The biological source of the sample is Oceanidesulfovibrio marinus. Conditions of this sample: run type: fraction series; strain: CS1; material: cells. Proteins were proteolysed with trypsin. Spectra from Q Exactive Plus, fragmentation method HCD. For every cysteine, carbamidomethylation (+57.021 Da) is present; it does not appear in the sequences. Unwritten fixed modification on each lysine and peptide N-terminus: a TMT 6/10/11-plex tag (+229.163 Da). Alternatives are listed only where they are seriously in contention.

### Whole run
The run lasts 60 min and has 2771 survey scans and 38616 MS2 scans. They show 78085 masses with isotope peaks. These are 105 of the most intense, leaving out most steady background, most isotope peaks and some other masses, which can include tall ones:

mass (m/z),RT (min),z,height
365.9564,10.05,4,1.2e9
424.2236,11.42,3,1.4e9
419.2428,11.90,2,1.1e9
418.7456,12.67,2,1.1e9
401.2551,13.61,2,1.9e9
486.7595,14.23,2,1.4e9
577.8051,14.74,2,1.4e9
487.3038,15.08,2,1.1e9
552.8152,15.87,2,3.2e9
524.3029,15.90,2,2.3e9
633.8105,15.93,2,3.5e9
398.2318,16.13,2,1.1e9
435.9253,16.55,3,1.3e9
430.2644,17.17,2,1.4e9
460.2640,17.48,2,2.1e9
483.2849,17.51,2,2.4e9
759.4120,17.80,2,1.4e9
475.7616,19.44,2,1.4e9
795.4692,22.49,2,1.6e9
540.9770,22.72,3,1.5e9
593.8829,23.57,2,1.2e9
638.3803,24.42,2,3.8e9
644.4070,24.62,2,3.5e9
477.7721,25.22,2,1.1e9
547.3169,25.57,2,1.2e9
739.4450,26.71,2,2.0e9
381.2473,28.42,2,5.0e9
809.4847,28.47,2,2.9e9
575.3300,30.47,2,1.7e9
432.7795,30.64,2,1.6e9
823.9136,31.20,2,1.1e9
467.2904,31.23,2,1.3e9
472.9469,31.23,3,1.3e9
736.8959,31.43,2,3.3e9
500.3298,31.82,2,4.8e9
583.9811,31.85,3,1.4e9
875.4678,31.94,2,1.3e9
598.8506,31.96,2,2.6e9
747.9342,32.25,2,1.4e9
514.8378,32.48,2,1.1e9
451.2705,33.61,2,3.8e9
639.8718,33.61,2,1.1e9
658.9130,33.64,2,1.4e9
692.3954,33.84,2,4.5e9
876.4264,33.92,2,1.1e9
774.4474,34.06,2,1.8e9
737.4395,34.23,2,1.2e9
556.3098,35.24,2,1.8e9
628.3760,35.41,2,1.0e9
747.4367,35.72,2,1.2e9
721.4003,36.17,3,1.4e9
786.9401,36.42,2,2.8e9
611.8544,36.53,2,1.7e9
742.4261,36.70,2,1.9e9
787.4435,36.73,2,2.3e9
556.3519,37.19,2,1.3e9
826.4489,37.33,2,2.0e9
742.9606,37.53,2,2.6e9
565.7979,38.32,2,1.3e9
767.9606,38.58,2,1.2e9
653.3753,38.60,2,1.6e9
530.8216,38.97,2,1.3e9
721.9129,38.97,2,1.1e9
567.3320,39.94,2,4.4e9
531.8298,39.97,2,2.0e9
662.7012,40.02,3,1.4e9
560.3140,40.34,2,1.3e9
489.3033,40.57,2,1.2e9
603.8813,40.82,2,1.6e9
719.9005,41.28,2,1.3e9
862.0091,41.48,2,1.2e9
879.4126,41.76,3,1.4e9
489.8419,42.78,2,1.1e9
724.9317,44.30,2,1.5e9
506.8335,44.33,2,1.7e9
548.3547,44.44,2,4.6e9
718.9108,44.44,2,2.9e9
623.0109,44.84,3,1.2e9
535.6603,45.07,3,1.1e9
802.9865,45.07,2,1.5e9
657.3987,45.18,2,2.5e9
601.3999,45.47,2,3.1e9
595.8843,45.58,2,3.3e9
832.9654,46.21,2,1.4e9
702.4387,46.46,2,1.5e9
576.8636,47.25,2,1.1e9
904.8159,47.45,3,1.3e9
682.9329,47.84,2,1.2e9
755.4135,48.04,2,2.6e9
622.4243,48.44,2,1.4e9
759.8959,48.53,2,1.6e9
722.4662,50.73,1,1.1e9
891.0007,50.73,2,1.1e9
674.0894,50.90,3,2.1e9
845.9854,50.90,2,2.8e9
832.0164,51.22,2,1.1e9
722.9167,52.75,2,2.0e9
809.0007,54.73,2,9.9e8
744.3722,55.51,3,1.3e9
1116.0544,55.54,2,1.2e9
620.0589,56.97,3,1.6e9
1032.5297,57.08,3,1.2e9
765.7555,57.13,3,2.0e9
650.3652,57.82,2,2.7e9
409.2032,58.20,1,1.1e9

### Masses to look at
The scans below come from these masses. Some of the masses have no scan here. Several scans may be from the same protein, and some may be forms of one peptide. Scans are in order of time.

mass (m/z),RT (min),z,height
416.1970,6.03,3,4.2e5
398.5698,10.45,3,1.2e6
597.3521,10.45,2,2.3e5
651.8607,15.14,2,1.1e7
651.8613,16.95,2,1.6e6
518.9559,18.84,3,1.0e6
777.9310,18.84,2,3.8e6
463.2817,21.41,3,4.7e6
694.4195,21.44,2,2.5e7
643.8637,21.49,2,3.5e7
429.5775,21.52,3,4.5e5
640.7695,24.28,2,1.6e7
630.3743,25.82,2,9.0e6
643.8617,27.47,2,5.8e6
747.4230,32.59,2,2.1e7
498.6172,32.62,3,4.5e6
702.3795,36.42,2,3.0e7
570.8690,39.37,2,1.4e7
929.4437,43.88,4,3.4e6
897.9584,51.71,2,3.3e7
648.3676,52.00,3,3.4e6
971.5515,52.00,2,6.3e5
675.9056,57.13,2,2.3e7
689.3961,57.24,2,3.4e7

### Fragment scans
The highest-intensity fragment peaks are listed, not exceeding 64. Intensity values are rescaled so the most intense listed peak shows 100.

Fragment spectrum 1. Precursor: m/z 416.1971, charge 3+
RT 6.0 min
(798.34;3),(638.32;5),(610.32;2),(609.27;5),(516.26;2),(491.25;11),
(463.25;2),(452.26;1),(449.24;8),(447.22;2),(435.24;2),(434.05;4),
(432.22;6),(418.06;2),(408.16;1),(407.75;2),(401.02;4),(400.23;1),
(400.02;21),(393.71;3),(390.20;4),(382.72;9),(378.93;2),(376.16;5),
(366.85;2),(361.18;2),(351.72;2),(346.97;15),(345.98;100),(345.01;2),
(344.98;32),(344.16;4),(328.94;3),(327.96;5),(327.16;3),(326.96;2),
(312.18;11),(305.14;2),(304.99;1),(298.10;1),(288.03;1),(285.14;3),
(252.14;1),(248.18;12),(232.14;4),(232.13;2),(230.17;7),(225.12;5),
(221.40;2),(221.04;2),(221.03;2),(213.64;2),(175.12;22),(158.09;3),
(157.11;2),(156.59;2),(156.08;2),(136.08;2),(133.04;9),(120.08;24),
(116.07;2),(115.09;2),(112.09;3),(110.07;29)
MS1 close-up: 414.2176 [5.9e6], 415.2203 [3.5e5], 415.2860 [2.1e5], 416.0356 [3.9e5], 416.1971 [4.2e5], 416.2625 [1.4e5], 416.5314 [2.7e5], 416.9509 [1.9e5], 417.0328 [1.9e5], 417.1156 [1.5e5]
Peak assignments:
| m/z | ion |
|---|---|
| 110.07 | imm H |
| 112.09 | imm R-NH3 |
| 120.08 | imm F |
| 133.04 | imm C(cam) |
| 156.59 | y2^2 |
| 157.11 | y1-H2O |
| 158.09 | y1-NH3 |
| 175.12 | y1 |
| 225.12 | y3^2 |
| 230.17 | tag ion |
| 305.14 | y4^2 |
| 312.18 | y2 |
| 390.20 | b1 |
| 449.24 | y3 |
| 463.25 | a2 |
| 491.25 | b2 |
| 609.27 | y4 |
| 610.32 | a3 |
| 638.32 | b3 |
| 798.34 | b4 |
Top hit: CTFCHHR
How sure: confident, 99%

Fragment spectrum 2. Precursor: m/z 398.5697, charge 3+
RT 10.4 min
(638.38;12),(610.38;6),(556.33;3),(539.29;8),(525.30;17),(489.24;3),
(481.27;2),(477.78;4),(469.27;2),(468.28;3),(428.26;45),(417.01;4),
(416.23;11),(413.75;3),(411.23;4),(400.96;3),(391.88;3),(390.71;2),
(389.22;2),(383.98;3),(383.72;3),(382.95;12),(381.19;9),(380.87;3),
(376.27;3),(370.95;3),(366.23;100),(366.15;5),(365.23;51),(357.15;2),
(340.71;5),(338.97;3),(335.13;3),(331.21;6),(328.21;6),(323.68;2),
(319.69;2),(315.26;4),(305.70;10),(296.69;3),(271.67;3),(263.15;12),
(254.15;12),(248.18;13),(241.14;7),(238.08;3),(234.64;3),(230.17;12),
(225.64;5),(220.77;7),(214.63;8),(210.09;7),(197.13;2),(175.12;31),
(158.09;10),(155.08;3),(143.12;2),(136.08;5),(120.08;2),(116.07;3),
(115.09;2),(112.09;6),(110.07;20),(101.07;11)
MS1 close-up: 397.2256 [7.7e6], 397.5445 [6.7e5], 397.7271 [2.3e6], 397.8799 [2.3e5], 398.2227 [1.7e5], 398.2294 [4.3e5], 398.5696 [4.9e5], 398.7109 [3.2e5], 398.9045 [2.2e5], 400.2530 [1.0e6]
Peak assignments:
| m/z | ion |
|---|---|
| 101.07 | imm Q |
| 110.07 | imm H |
| 112.09 | imm R-NH3 |
| 158.09 | y1-NH3 |
| 175.12 | y1 |
| 214.63 | y4^2 |
| 225.64 | b2-H2O^2 |
| 230.17 | tag ion |
| 234.64 | b2^2 |
| 254.15 | b3-H2O^2 |
| 263.15 | b3^2 |
| 319.69 | b4^2 |
| 331.21 | y3 |
| 383.72 | b5^2 |
| 411.23 | y4-NH3 |
| 428.26 | y4 |
| 468.28 | b2 |
| 525.30 | b3 |
| 539.29 | y5-NH3 |
| 610.38 | a4 |
| 638.38 | b4 |
Top hit: HTGLQPGVR
How sure: confident, 98%

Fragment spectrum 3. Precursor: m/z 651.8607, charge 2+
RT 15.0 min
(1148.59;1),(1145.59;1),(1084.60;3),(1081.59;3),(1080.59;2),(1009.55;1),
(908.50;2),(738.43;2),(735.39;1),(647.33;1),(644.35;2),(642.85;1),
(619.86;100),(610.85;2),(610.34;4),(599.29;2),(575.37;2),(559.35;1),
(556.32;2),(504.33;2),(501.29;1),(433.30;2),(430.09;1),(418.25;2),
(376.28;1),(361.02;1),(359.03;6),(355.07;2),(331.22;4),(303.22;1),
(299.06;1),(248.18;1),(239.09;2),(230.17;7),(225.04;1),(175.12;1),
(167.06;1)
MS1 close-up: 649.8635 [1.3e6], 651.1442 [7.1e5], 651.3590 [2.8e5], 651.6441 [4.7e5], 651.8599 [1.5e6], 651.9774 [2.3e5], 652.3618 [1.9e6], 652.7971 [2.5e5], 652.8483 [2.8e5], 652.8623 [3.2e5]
Peak assignments:
| m/z | ion |
|---|---|
| 230.17 | tag ion |
| 303.22 | a1 |
| 331.22 | b1 |
| 376.28 | y1 |
| 418.25 | b2 |
| 433.30 | y2 |
| 501.29 | b3-CH4SO |
| 504.33 | y3 |
| 575.37 | y4 |
| 619.86 | prec-CH4SO^2 |
| 642.85 | prec-H2O^2 |
| 735.39 | b5-CH4SO |
| 738.43 | y5 |
| 908.50 | y7-CH4SO |
Top hit: TSM(+15.99)YAAGK
How sure: probable, 90%

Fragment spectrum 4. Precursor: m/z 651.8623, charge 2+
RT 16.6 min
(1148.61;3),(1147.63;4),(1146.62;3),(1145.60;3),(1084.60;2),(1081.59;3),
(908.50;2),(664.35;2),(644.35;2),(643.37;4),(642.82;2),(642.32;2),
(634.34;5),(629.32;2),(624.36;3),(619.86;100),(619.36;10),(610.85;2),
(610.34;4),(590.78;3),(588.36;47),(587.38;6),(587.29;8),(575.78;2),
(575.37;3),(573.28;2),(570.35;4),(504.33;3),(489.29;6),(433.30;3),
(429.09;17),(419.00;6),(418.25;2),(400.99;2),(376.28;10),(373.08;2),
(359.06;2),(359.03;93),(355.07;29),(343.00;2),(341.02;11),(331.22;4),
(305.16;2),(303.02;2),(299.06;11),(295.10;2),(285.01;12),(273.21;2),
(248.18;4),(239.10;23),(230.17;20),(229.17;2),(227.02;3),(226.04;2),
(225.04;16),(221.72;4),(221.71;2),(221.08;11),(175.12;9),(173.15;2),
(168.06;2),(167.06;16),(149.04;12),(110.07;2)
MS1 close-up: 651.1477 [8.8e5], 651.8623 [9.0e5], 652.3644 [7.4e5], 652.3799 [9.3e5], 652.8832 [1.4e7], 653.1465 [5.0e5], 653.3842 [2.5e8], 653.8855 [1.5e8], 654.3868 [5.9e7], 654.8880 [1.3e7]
The same precursor as scan 3, but 2 min later. The peaks in common include that scan's b1, b2, y1, y2, y3 and y4.
Peak assignments:
| m/z | ion |
|---|---|
| 230.17 | tag ion |
| 331.22 | b1 |
| 376.28 | y1 |
| 418.25 | b2 |
| 433.30 | y2 |
| 504.33 | y3 |
| 575.37 | y4 |
| 619.86 | prec-CH4SO^2 |
| 664.35 | b4-CH4SO |
| 908.50 | y7-CH4SO |
Top hit: TSM(+15.99)YAAGK
How sure: probable, 90%

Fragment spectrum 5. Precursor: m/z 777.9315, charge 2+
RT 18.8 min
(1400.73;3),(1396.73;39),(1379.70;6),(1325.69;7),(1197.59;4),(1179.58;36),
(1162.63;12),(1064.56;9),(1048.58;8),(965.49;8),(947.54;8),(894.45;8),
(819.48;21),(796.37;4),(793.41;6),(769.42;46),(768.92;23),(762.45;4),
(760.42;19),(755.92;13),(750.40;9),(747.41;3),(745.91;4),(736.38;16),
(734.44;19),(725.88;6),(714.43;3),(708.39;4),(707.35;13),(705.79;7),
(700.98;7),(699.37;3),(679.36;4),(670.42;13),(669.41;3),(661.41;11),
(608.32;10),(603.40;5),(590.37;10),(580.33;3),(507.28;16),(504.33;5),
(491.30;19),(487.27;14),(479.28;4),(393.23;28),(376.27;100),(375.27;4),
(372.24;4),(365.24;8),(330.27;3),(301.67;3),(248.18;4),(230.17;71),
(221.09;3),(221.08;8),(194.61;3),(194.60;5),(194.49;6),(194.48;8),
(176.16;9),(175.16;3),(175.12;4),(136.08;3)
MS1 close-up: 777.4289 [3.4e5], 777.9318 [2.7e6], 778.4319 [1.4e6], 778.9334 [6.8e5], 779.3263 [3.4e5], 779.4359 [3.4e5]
Peak assignments:
| m/z | ion |
|---|---|
| 136.08 | imm Y |
| 230.17 | tag ion |
| 365.24 | a1 |
| 376.27 | y1 |
| 393.23 | b1 |
| 479.28 | a2 |
| 491.30 | y2 |
| 507.28 | b2 |
| 580.33 | a3 |
| 590.37 | y3 |
| 608.32 | b3 |
| 661.41 | y4 |
| 708.39 | a4 |
| 736.38 | b4 |
| 762.45 | y5 |
| 768.92 | prec-H2O^2 |
| 769.42 | prec-NH3^2 |
| 793.41 | b5 |
| 819.48 | y6 |
| 894.45 | b6 |
| 947.54 | y7 |
| 965.49 | b7 |
| 1048.58 | y8 |
| 1064.56 | b8 |
| 1162.63 | y9 |
| 1179.58 | b9 |
Top hit: YNTQGTAVDK
How sure: confident, 99%

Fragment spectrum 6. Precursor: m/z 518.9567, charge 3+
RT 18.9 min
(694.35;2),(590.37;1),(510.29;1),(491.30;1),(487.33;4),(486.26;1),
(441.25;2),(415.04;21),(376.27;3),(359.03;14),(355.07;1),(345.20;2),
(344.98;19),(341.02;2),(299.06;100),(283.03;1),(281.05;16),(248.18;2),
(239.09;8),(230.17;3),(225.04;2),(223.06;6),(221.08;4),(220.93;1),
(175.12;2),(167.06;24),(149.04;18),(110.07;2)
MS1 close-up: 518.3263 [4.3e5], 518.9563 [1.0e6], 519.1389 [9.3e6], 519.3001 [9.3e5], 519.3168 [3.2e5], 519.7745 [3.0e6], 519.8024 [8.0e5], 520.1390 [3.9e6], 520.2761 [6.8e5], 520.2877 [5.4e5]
The same neutral mass as scan 5, at another charge and at about the same time. The peaks in common include that scan's y1, y2 and y3.
Peak assignments:
| m/z | ion |
|---|---|
| 230.17 | tag ion |
| 376.27 | y1 |
| 491.30 | y2 |
| 590.37 | y3 |
Top hit: YNTQGTAVDK
How sure: probable, 90%

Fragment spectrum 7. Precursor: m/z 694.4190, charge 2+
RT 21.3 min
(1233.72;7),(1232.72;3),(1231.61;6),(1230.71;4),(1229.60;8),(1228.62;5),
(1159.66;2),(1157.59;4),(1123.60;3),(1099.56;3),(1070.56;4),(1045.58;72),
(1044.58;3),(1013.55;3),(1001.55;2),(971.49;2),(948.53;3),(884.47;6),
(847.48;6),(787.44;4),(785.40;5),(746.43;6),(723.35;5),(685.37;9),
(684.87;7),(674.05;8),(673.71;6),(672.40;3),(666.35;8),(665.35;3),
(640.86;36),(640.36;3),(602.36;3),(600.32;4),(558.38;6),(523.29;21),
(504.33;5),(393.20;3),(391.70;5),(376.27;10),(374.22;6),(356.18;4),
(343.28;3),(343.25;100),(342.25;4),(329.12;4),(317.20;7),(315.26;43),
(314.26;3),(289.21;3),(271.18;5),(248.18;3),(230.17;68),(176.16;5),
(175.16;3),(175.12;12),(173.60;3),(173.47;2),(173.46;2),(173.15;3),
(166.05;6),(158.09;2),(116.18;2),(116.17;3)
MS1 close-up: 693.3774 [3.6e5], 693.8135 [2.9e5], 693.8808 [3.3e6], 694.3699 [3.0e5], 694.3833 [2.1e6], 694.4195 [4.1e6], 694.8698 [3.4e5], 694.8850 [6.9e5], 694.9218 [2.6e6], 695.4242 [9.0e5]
Peak assignments:
| m/z | ion |
|---|---|
| 230.17 | tag ion |
| 315.26 | a1 |
| 343.25 | b1 |
| 376.27 | y1 |
| 504.33 | y2 |
| 523.29 | y8^2 |
| 746.43 | y5 |
| 847.48 | y6 |
| 948.53 | y7 |
| 1045.58 | y8 |
Top hit: IPTTGGQQK
How sure: confident, 98%

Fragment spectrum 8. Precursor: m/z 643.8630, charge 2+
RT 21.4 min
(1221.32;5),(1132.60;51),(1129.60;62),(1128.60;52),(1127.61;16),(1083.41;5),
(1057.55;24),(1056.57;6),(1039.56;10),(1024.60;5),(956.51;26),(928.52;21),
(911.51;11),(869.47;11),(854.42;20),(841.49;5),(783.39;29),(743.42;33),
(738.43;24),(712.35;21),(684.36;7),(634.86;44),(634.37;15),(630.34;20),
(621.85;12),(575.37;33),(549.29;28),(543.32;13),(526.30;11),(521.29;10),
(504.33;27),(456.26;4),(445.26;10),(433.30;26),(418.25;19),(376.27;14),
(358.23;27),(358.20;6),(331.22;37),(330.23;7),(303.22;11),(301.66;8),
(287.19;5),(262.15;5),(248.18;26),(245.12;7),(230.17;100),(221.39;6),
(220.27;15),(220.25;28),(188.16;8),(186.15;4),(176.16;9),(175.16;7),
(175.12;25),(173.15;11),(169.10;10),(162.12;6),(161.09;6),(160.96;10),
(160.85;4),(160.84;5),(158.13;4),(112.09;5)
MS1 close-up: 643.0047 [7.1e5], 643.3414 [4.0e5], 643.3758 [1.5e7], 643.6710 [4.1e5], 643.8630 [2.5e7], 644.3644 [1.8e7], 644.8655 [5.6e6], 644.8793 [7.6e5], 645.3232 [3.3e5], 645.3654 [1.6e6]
Compared with scan 3, this peptide measures about 16.00 Da lighter. The peaks in common include that scan's b1, b2, y1, y2, y3, y4 and y5.
Peak assignments:
| m/z | ion |
|---|---|
| 230.17 | tag ion |
| 303.22 | a1 |
| 331.22 | b1 |
| 376.27 | y1 |
| 418.25 | b2 |
| 433.30 | y2 |
| 504.33 | y3 |
| 521.29 | a3 |
| 549.29 | b3 |
| 575.37 | y4 |
| 634.86 | prec-H2O^2 |
| 684.36 | a4 |
| 712.35 | b4 |
| 738.43 | y5 |
| 783.39 | b5 |
| 854.42 | b6 |
| 869.47 | y6 |
| 956.51 | y7 |
Top hit: TSMYAAGK
How sure: confident, 99%

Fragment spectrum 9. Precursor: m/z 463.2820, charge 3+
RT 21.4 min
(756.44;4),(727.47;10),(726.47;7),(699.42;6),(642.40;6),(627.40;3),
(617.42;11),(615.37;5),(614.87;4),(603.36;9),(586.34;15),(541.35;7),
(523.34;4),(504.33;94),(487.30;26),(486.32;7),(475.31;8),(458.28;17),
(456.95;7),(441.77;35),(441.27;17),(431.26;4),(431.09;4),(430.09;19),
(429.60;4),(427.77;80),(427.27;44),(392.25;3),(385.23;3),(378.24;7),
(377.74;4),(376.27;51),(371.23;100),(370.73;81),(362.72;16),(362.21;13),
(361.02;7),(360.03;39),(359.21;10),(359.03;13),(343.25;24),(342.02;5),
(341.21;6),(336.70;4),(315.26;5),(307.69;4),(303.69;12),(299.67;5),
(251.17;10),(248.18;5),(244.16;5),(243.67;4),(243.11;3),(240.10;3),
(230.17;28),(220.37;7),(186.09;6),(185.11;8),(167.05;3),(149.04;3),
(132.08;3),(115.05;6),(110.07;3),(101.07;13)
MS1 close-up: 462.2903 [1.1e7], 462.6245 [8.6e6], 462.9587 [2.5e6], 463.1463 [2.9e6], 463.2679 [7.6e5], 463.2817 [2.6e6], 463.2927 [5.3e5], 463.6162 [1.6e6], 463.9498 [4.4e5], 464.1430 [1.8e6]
Same neutral mass as scan 7, in a different charge state and at about the same time. Recurring here: scan 7's b1, y1 and y2.
Peak assignments:
| m/z | ion |
|---|---|
| 101.07 | imm Q |
| 230.17 | tag ion |
| 243.11 | GGQ internal |
| 244.16 | y2-NH3^2 |
| 315.26 | a1 |
| 336.70 | y4-NH3^2 |
| 343.25 | b1 |
| 376.27 | y1 |
| 486.32 | y2-H2O |
| 487.30 | y2-NH3 |
| 504.33 | y2 |
| 523.34 | b3-H2O |
| 541.35 | b3 |
| 615.37 | y3-NH3 |
| 642.40 | b4 |
| 699.42 | b5 |
| 756.44 | b6 |
Top hit: IPTTGGQQK
How sure: confident, 99%

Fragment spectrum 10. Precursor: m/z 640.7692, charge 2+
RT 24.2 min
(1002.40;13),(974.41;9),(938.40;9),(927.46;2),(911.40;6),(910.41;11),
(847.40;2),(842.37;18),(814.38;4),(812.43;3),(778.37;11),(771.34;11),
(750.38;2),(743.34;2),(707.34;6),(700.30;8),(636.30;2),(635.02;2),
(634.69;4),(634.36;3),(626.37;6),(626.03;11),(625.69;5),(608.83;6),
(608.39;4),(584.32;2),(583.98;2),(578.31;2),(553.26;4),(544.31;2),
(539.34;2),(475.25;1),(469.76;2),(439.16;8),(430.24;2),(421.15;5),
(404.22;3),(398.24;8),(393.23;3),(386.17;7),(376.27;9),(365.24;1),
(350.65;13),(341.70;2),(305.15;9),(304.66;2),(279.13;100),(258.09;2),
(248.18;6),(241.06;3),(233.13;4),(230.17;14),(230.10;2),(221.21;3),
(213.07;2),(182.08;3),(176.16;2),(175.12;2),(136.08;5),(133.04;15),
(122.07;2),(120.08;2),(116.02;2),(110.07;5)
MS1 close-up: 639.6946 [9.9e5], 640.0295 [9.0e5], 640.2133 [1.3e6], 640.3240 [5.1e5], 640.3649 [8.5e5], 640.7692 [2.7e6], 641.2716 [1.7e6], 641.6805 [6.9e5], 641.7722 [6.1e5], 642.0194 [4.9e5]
Peak assignments:
| m/z | ion |
|---|---|
| 133.04 | imm C(cam) |
| 136.08 | imm Y |
| 182.08 | y1 |
| 230.10 | CP-CO internal |
| 230.17 | tag ion |
| 258.09 | CP internal |
| 279.13 | y2 |
| 365.24 | a1 |
| 393.23 | b1 |
| 421.15 | y3-H2O |
| 439.16 | y3 |
| 553.26 | b2 |
| 636.30 | b3-CH4SO |
| 700.30 | b3 |
| 707.34 | b4-CH4SO |
| 743.34 | a4 |
| 771.34 | b4 |
| 778.37 | b5-CH4SO |
| 814.38 | a5 |
| 842.37 | b5 |
| 938.40 | b6-CH4SO |
| 974.41 | a6 |
| 1002.40 | b6 |
Top hit: YCM(+15.99)AACPY
How sure: confident, 99%

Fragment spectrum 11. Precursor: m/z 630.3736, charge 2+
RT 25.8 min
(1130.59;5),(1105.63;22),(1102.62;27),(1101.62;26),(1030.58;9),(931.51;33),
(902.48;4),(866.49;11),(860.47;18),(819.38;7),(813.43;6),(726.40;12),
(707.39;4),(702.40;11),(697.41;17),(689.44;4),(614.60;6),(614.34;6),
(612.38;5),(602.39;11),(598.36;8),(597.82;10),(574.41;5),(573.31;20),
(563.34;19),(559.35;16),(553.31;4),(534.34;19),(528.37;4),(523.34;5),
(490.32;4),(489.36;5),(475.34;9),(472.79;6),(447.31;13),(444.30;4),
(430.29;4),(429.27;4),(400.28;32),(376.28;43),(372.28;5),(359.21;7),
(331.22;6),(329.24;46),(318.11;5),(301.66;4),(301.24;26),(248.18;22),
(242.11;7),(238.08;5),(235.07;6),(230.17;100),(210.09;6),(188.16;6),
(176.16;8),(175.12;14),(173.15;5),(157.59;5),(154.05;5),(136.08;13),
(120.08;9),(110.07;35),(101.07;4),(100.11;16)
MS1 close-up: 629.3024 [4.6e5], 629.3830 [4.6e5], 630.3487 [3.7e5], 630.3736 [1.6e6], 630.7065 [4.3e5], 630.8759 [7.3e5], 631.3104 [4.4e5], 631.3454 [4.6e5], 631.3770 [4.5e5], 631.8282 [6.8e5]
Peak assignments:
| m/z | ion |
|---|---|
| 136.08 | imm Y |
| 230.17 | tag ion |
| 301.24 | a1 |
| 329.24 | b1 |
| 372.28 | a2 |
| 376.28 | y1 |
| 400.28 | b2 |
| 430.29 | y2-NH3 |
| 447.31 | y2 |
| 534.34 | y3 |
| 563.34 | b3 |
| 697.41 | y4 |
| 726.40 | b4 |
| 813.43 | b5 |
| 860.47 | y5 |
| 931.51 | y6 |
Top hit: VAYYSAK
How sure: confident, 99%

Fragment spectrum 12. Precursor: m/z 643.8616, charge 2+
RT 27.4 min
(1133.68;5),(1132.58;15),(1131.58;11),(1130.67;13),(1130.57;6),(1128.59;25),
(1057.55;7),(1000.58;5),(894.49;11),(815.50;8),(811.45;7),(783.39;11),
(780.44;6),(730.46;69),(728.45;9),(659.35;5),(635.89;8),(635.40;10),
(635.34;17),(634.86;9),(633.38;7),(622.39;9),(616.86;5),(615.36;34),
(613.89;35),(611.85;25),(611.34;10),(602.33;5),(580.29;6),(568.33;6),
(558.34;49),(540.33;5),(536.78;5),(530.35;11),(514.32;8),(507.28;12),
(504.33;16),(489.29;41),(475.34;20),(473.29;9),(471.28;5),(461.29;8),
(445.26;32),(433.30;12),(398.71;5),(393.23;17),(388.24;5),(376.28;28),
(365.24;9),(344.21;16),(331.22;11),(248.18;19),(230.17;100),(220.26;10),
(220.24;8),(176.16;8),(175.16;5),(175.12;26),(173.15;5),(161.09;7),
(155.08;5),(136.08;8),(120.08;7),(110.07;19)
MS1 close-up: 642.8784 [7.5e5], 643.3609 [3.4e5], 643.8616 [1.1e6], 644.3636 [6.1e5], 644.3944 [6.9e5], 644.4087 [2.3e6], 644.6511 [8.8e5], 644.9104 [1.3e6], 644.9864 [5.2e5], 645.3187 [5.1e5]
Same precursor as scan 8, but 6 min later. The peaks in common include scan 8's b1, b5, y1, y2 and y3.
Peak assignments:
| m/z | ion |
|---|---|
| 136.08 | imm Y |
| 230.17 | tag ion |
| 331.22 | b1 |
| 376.28 | y1 |
| 433.30 | y2 |
| 504.33 | y3 |
| 558.34 | y4-NH3 |
| 634.86 | prec-H2O^2 |
| 635.34 | prec-NH3^2 |
| 783.39 | b5 |
Top hit: TSMYAAGK
How sure: probable, 95%

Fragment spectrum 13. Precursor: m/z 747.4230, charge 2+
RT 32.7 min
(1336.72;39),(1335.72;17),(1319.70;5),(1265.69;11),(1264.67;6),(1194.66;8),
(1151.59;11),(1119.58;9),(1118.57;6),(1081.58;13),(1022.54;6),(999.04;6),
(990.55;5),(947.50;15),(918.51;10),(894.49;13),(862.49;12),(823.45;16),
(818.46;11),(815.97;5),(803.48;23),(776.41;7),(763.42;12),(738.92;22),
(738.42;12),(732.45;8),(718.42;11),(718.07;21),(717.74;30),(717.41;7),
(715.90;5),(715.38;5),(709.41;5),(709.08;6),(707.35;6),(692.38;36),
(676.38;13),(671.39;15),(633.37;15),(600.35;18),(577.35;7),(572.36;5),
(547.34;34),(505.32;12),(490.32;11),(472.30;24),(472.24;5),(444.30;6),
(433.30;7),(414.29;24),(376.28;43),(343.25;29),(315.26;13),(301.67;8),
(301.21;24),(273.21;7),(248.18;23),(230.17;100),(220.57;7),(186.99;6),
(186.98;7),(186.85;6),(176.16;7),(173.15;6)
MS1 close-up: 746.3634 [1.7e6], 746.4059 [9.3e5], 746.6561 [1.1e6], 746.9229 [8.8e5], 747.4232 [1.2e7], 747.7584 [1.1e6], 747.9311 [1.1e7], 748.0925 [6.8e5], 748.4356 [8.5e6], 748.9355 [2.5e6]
Peak assignments:
| m/z | ion |
|---|---|
| 230.17 | tag ion |
| 315.26 | a1 |
| 343.25 | b1 |
| 376.28 | y1 |
| 433.30 | y2 |
| 444.30 | a2 |
| 472.30 | b2 |
| 490.32 | y3 |
| 547.34 | y4 |
| 572.36 | a3 |
| 600.35 | b3 |
| 671.39 | b4 |
| 676.38 | y5 |
| 738.42 | prec-H2O^2 |
| 818.46 | b5 |
| 823.45 | y6 |
| 894.49 | y7 |
| 947.50 | b6 |
| 1022.54 | y8 |
| 1118.57 | b9 |
| 1151.59 | y9 |
Top hit: LEQAFEGGGK
How sure: confident, 99%
Likely also present: ALYDAVQEK [z=2] - b2 414.29, y2 505.32, b3 577.35, y3 633.37, b4 692.38, y4 732.45, b5 763.42, y5 803.48, b6 862.49, y6 918.51, b7 990.55, y7 1081.58, b8 1119.58, y8 1194.66

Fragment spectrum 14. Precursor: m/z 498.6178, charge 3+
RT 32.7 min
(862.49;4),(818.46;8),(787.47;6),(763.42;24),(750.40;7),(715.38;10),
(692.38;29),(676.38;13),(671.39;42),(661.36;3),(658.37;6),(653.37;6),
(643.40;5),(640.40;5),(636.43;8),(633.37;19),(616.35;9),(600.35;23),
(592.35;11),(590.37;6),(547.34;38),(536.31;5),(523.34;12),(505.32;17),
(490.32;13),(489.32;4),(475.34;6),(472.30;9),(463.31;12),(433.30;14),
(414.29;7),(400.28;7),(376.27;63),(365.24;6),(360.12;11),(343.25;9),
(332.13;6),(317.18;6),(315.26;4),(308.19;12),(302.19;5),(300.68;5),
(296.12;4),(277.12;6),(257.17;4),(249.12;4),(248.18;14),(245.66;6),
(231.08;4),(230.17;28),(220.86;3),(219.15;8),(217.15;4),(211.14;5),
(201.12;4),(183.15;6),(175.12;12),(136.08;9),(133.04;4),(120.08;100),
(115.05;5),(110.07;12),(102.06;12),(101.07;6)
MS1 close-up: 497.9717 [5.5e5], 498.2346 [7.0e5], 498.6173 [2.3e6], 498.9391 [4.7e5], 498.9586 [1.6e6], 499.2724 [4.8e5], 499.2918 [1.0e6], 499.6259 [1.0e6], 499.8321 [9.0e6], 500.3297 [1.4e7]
The same neutral mass as scan 13, at another charge and at about the same time. Shared peaks include scan 13's b3, b4, b5, y1, y2, y3, y4 and y5.
Peak assignments:
| m/z | ion |
|---|---|
| 101.07 | imm Q |
| 102.06 | imm E |
| 115.05 | GG internal |
| 120.08 | imm F |
| 217.15 | y2^2 |
| 230.17 | tag ion |
| 245.66 | y3^2 |
| 249.12 | FE-CO internal |
| 277.12 | FE internal |
| 315.26 | a1 |
| 343.25 | b1 |
| 376.27 | y1 |
| 433.30 | y2 |
| 472.30 | b2 |
| 490.32 | y3 |
| 547.34 | y4 |
| 600.35 | b3 |
| 643.40 | a4 |
| 658.37 | y5-H2O |
| 671.39 | b4 |
| 676.38 | y5 |
| 818.46 | b5 |
Top hit: LEQAFEGGGK
How sure: confident, 99%

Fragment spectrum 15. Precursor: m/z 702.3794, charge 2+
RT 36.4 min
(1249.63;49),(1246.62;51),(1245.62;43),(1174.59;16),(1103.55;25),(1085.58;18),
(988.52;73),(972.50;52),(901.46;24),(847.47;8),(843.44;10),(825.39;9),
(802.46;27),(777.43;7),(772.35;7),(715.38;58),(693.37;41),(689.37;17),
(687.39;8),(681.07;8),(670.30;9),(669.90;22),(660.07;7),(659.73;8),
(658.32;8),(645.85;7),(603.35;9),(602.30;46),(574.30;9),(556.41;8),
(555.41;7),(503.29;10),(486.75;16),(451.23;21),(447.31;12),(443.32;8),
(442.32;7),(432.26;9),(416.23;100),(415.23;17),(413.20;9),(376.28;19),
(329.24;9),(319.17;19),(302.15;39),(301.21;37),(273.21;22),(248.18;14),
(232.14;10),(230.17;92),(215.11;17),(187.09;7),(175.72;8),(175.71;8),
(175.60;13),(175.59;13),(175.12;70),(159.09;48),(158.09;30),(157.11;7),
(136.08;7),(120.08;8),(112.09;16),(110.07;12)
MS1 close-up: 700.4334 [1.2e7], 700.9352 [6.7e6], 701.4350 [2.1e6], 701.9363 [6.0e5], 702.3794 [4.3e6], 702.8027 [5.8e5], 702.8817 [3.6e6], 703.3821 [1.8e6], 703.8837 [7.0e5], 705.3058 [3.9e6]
Peak assignments:
| m/z | ion |
|---|---|
| 112.09 | imm R-NH3 |
| 157.11 | y1-H2O |
| 158.09 | y1-NH3 |
| 159.09 | imm W |
| 175.12 | y1 |
| 215.11 | y2-NH3 |
| 230.17 | tag ion |
| 232.14 | y2 |
| 273.21 | a1 |
| 301.21 | b1 |
| 302.15 | y3-NH3 |
| 319.17 | y3 |
| 415.23 | y4-NH3 |
| 416.23 | b2 |
| 432.26 | y4 |
| 503.29 | y5 |
| 574.30 | a4 |
| 602.30 | b4 |
| 687.39 | a5 |
| 689.37 | y6 |
| 693.37 | prec-H2O^2 |
| 715.38 | b5 |
| 802.46 | y7 |
| 901.46 | b6 |
| 972.50 | b7 |
| 988.52 | y9 |
| 1085.58 | b8 |
| 1103.55 | y10 |
Top hit: ADGEIWAISGR
How sure: confident, 99%

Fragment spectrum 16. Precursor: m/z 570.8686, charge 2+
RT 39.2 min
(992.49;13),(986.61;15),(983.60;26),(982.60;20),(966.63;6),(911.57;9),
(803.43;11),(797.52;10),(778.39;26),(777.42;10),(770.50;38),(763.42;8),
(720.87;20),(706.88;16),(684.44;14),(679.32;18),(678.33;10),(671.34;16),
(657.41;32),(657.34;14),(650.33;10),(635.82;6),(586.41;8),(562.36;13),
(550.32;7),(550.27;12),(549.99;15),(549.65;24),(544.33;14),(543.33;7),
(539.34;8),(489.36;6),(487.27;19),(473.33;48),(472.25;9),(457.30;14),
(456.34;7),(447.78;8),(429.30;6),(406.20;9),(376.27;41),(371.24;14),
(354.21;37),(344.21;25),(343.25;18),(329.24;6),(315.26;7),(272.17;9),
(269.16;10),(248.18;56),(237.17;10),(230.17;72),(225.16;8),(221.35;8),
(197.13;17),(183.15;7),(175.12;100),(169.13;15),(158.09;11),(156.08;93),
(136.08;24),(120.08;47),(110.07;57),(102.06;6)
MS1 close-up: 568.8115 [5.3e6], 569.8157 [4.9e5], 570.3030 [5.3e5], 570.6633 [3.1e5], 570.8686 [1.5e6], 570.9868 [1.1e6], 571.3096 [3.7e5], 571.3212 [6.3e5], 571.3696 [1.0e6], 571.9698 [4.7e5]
Peak assignments:
| m/z | ion |
|---|---|
| 158.09 | y1-NH3 |
| 175.12 | y1 |
| 230.17 | tag ion |
| 344.21 | b1 |
| 354.21 | y3-NH3 |
| 371.24 | y3 |
| 429.30 | a2 |
| 457.30 | b2 |
| 544.33 | b3 |
| 562.36 | prec-NH3^2 |
| 657.41 | b4 |
| 684.44 | y6 |
| 770.50 | b5 |
| 797.52 | y7 |
| 966.63 | b7 |
Top hit: NISIIPVR
How sure: confident, 99%

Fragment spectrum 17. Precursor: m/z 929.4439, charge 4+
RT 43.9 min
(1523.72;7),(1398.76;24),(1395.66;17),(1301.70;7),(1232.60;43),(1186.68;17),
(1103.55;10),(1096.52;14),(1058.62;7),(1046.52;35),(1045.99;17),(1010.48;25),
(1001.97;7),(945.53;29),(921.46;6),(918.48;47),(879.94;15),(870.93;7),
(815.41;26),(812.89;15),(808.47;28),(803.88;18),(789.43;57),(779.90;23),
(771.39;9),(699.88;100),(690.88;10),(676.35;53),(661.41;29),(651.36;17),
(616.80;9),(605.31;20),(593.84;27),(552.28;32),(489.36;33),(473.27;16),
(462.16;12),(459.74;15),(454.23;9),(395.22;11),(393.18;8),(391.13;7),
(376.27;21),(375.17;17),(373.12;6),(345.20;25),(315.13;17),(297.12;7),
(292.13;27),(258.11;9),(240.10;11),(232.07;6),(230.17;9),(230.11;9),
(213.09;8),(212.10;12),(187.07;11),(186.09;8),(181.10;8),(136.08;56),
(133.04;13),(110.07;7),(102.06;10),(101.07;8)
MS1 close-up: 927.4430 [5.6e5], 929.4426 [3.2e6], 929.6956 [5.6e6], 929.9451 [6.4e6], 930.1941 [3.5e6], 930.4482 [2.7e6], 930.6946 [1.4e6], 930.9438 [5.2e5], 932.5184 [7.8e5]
Peak assignments:
| m/z | ion |
|---|---|
| 101.07 | imm Q |
| 102.06 | imm E |
| 110.07 | imm H |
| 133.04 | imm C(cam) |
| 136.08 | imm Y |
| 186.09 | QG internal |
| 187.07 | GE internal |
| 212.10 | QT-H2O internal |
| 213.09 | PN(+0.98) internal |
| 230.11 | QT internal |
| 230.17 | tag ion |
| 232.07 | AC internal |
| 240.10 | EQ-H2O internal |
| 258.11 | EQ internal |
| 292.13 | YQ internal |
| 297.12 | EQG-H2O internal |
| 315.13 | EQG internal |
| 345.20 | b1 |
| 373.12 | CPN(+0.98) internal |
| 375.17 | YQT-H2O internal |
| 376.27 | y1 |
| 391.13 | CTE internal |
| 393.18 | YQT internal |
| 454.23 | PN(+0.98)GAI internal |
| 462.16 | ACTE internal |
| 473.27 | y6^2 |
| 489.36 | y2 |
| 593.84 | y9^2 |
| 605.31 | b3 |
| 651.36 | y10^2 |
| 661.41 | y4 |
| 676.35 | b4 |
| 690.88 | y11-H2O^2 |
| 699.88 | y11^2 |
| 771.39 | y12-NH3^2 |
| 779.90 | y12^2 |
| 789.43 | b5 |
| 808.47 | y5 |
| 815.41 | y13^2 |
| 870.93 | y14-H2O^2 |
| 879.94 | y14^2 |
| 918.48 | b6 |
| 921.46 | y15-H2O^2 |
| 945.53 | y6 |
| 1001.97 | y16-NH3^2 |
| 1010.48 | y16^2 |
| 1045.99 | y17^2 |
| 1058.62 | y7 |
| 1096.52 | y18^2 |
| 1103.55 | b8 |
| 1186.68 | y9 |
| 1232.60 | b9 |
| 1301.70 | y10 |
| 1395.66 | b10 |
| 1398.76 | y11 |
| 1523.72 | b11 |
Top hit: DPYALEQGEYQTACTEACPN(+0.98)GAIHFGDLK
How sure: confident, 99%

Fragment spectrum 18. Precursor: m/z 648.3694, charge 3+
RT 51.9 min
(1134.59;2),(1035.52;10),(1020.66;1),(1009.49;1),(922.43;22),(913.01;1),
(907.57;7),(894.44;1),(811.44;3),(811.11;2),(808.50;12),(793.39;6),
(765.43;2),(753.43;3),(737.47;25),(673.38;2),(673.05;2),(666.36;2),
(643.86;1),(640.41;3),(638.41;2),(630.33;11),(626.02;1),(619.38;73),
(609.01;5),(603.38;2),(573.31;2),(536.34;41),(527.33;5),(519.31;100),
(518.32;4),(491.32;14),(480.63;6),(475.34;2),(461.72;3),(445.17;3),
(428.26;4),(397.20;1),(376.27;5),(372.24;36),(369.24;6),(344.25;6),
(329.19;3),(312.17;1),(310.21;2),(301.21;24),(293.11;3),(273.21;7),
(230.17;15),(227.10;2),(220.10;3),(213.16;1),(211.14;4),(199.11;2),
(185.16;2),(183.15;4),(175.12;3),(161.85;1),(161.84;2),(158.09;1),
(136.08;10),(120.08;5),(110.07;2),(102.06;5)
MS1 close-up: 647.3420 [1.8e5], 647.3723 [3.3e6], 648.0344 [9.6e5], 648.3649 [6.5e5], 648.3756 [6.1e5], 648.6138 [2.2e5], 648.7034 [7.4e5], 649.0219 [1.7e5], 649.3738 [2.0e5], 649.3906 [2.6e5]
Peak assignments:
| m/z | ion |
|---|---|
| 102.06 | imm E |
| 136.08 | imm Y |
| 158.09 | y1-NH3 |
| 175.12 | y1 |
| 230.17 | tag ion |
| 310.21 | PLV internal |
| 312.17 | y3-NH3 |
| 329.19 | y3 |
| 369.24 | y7^2 |
| 428.26 | y4 |
| 527.33 | y5 |
| 630.33 | b4 |
| 640.41 | y6 |
| 737.47 | y7 |
| 793.39 | b5 |
| 808.50 | y8 |
| 894.44 | a6 |
| 907.57 | y9 |
| 922.43 | b6 |
| 1020.66 | y10 |
| 1035.52 | b7 |
| 1134.59 | b8 |
Top hit: VDGEYELVAPLVVGPR via the M+1 peak
How sure: confident, 99%

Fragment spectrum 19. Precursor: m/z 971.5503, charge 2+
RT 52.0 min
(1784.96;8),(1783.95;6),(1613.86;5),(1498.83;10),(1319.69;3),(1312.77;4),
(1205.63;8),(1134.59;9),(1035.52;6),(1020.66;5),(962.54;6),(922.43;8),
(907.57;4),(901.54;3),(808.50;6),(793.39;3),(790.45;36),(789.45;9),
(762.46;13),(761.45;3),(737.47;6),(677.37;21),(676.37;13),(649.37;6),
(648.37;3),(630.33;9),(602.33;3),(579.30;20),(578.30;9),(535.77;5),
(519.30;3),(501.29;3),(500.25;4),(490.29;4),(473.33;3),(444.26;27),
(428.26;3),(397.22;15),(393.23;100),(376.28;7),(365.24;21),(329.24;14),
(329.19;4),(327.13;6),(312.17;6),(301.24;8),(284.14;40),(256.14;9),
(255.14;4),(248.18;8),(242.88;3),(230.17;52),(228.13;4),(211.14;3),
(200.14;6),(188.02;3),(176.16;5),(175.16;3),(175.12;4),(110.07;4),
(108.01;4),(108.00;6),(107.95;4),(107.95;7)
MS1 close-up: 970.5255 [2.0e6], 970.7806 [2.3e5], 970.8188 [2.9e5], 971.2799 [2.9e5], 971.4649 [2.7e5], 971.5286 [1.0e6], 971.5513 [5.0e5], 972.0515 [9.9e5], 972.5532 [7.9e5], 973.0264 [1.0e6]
Peak assignments:
| m/z | ion |
|---|---|
| 175.12 | y1 |
| 230.17 | tag ion |
| 255.14 | y2-NH3 |
| 301.24 | a1 |
| 312.17 | y3-NH3 |
| 329.19 | y3 |
| 329.24 | b1 |
| 428.26 | y4 |
| 444.26 | b2 |
| 501.29 | b3 |
| 602.33 | a4 |
| 630.33 | b4 |
| 648.37 | y12-NH3^2 |
| 737.47 | y7 |
| 793.39 | b5 |
| 808.50 | y8 |
| 907.57 | y9 |
| 922.43 | b6 |
| 962.54 | prec-H2O^2 |
| 1020.66 | y10 |
| 1035.52 | b7 |
| 1134.59 | b8 |
| 1205.63 | b9 |
| 1312.77 | y12 |
| 1498.83 | y14 |
| 1613.86 | y15 |
Top hit: VDGEYELVAPLVVGPR
How sure: confident, 99%

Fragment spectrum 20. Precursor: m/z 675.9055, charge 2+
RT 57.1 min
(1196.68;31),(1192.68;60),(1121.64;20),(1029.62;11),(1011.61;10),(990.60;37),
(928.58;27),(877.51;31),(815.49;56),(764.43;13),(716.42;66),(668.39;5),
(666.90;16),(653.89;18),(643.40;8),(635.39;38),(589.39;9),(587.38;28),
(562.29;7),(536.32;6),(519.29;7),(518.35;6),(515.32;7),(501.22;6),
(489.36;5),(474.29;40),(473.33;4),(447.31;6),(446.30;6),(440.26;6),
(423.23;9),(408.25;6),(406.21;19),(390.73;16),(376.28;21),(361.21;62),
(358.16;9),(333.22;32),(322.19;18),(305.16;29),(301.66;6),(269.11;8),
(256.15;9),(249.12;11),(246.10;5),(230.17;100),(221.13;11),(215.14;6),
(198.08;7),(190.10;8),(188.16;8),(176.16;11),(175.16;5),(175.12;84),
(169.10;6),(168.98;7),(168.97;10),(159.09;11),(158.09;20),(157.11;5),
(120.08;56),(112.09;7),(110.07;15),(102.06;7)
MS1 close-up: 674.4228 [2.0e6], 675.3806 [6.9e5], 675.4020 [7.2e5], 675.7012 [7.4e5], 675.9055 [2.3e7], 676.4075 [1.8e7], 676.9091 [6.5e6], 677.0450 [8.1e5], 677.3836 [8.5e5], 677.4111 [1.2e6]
Peak assignments:
| m/z | ion |
|---|---|
| 102.06 | imm E |
| 112.09 | imm R-NH3 |
| 120.08 | imm F |
| 157.11 | y1-H2O |
| 158.09 | y1-NH3 |
| 175.12 | y1 |
| 215.14 | LT internal |
| 221.13 | TF-CO internal |
| 230.17 | tag ion |
| 249.12 | TF internal |
| 305.16 | y2-NH3 |
| 322.19 | y2 |
| 333.22 | a1 |
| 361.21 | b1 |
| 406.21 | y3-NH3 |
| 423.23 | y3 |
| 446.30 | a2 |
| 474.29 | b2 |
| 519.29 | y4-NH3 |
| 536.32 | y4 |
| 587.38 | b3 |
| 635.39 | y5 |
| 666.90 | prec-H2O^2 |
| 716.42 | b4 |
| 764.43 | y6 |
| 815.49 | b5 |
| 877.51 | y7 |
| 928.58 | b6 |
| 990.60 | y8 |
| 1011.61 | b7-H2O |
| 1029.62 | b7 |
Top hit: MILEVLTFR
How sure: confident, 99%

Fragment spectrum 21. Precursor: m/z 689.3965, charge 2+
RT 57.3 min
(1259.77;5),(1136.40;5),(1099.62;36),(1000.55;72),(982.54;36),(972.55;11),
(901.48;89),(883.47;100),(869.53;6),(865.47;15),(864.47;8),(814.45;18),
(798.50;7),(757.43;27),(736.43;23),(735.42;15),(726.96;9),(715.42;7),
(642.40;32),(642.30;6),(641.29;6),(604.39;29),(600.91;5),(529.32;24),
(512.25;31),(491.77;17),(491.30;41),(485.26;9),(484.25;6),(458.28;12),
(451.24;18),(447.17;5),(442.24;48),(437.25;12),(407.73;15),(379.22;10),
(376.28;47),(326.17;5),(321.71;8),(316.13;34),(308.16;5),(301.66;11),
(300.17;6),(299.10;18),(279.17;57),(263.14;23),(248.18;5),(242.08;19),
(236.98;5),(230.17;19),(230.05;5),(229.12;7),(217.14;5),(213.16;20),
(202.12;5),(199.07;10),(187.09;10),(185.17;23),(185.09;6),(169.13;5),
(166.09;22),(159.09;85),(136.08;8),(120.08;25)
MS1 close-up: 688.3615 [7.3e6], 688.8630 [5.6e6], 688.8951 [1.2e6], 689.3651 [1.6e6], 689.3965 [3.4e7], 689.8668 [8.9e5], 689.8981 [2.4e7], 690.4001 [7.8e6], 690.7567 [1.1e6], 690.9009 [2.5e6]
Peak assignments:
| m/z | ion |
|---|---|
| 120.08 | imm F |
| 166.09 | y1 |
| 185.17 | VL-CO internal |
| 213.16 | VL internal |
| 229.12 | LD internal |
| 230.17 | tag ion |
| 279.17 | y2 |
| 458.28 | b2 |
| 529.32 | b3 |
| 642.40 | b4 |
| 757.43 | b5 |
| 814.45 | b6 |
| 883.47 | b7-H2O |
| 901.48 | b7 |
| 972.55 | a8 |
| 982.54 | b8-H2O |
| 1000.55 | b8 |
| 1099.62 | b9 |
Top hit: VEALDGSVVLF
How sure: confident, 99%

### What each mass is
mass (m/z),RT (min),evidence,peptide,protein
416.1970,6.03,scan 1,CTFCHHR,4Fe-4S dicluster domain-containing protein (A0ABX6NH36)
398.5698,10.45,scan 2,HTGLQPGVR,Polysaccharide deacetylase (A0ABX6NHU7)
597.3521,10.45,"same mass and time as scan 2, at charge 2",HTGLQPGVR,Polysaccharide deacetylase (A0ABX6NHU7)
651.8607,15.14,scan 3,TSM(+15.99)YAAGK,P-type Zn(2+) transporter (A0ABX6NNJ6)
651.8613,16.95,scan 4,TSM(+15.99)YAAGK,P-type Zn(2+) transporter (A0ABX6NNJ6)
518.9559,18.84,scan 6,YNTQGTAVDK,VWA domain-containing protein (A0ABX6NKI0)
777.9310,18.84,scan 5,YNTQGTAVDK,VWA domain-containing protein (A0ABX6NKI0)
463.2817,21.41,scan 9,IPTTGGQQK,Menaquinol oxidoreductase (A0A6P1ZDW8)
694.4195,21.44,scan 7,IPTTGGQQK,Menaquinol oxidoreductase (A0A6P1ZDW8)
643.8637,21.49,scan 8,TSMYAAGK,P-type Zn(2+) transporter (A0ABX6NNJ6)
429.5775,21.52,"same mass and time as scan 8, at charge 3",TSMYAAGK,P-type Zn(2+) transporter (A0ABX6NNJ6)
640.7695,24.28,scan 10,YCM(+15.99)AACPY,4Fe-4S dicluster domain-containing protein (A0ABX6NH36)
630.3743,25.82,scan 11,VAYYSAK,Menaquinol oxidoreductase (A0A6P1ZDW8)
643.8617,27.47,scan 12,TSMYAAGK,P-type Zn(2+) transporter (A0ABX6NNJ6)
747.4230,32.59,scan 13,LEQAFEGGGK,Polysaccharide deacetylase (A0ABX6NHU7)
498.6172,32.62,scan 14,LEQAFEGGGK,Polysaccharide deacetylase (A0ABX6NHU7)
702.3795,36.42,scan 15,ADGEIWAISGR,Polysaccharide deacetylase (A0ABX6NHU7)
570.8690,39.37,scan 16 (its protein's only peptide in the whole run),NISIIPVR,Response regulatory domain-containing protein (A0A6P1ZEE5) (rests on one peptide)
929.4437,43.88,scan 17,DPYALEQGEYQTACTEACPN(+0.98)GAIHFGDLK,4Fe-4S dicluster domain-containing protein (A0ABX6NH36)
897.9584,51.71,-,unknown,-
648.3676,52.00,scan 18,VDGEYELVAPLVVGPR via the M+1 peak,VWA domain-containing protein (A0ABX6NKI0)
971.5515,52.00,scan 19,VDGEYELVAPLVVGPR,VWA domain-containing protein (A0ABX6NKI0)
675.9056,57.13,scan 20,MILEVLTFR,Menaquinol oxidoreductase (A0A6P1ZDW8)
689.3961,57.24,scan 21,VEALDGSVVLF,P-type Zn(2+) transporter (A0ABX6NNJ6)

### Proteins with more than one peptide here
- Scans 1, 10 and 17: 3 peptides of 4Fe-4S dicluster domain-containing protein (E8L03_08250, A0ABX6NH36). These scans cover residues 113-120, 155-161 and 175-203 of its 265 residues.
- Scans 2, 13, 14 and 15: 3 peptides of Polysaccharide deacetylase (E8L03_13045, A0ABX6NHU7). These scans cover residues 54-63, 148-158 and 496-504 of its 516 residues.
- Scans 3, 4, 8, 12 and 21: 2 peptides of P-type Zn(2+) transporter (E8L03_08715, A0ABX6NNJ6). These scans cover residues 137-147 and 351-358 of its 715 residues.
- Scans 5, 6, 18 and 19: 2 peptides of VWA domain-containing protein (E8L03_20660, A0ABX6NKI0). These scans cover residues 171-186 and 650-659 of its 716 residues.
- Scans 7, 9, 11 and 20: 3 peptides of Menaquinol oxidoreductase (DQK91_17335, A0A6P1ZDW8). These scans cover residues 61-69, 92-100 and 119-125 of its 344 residues.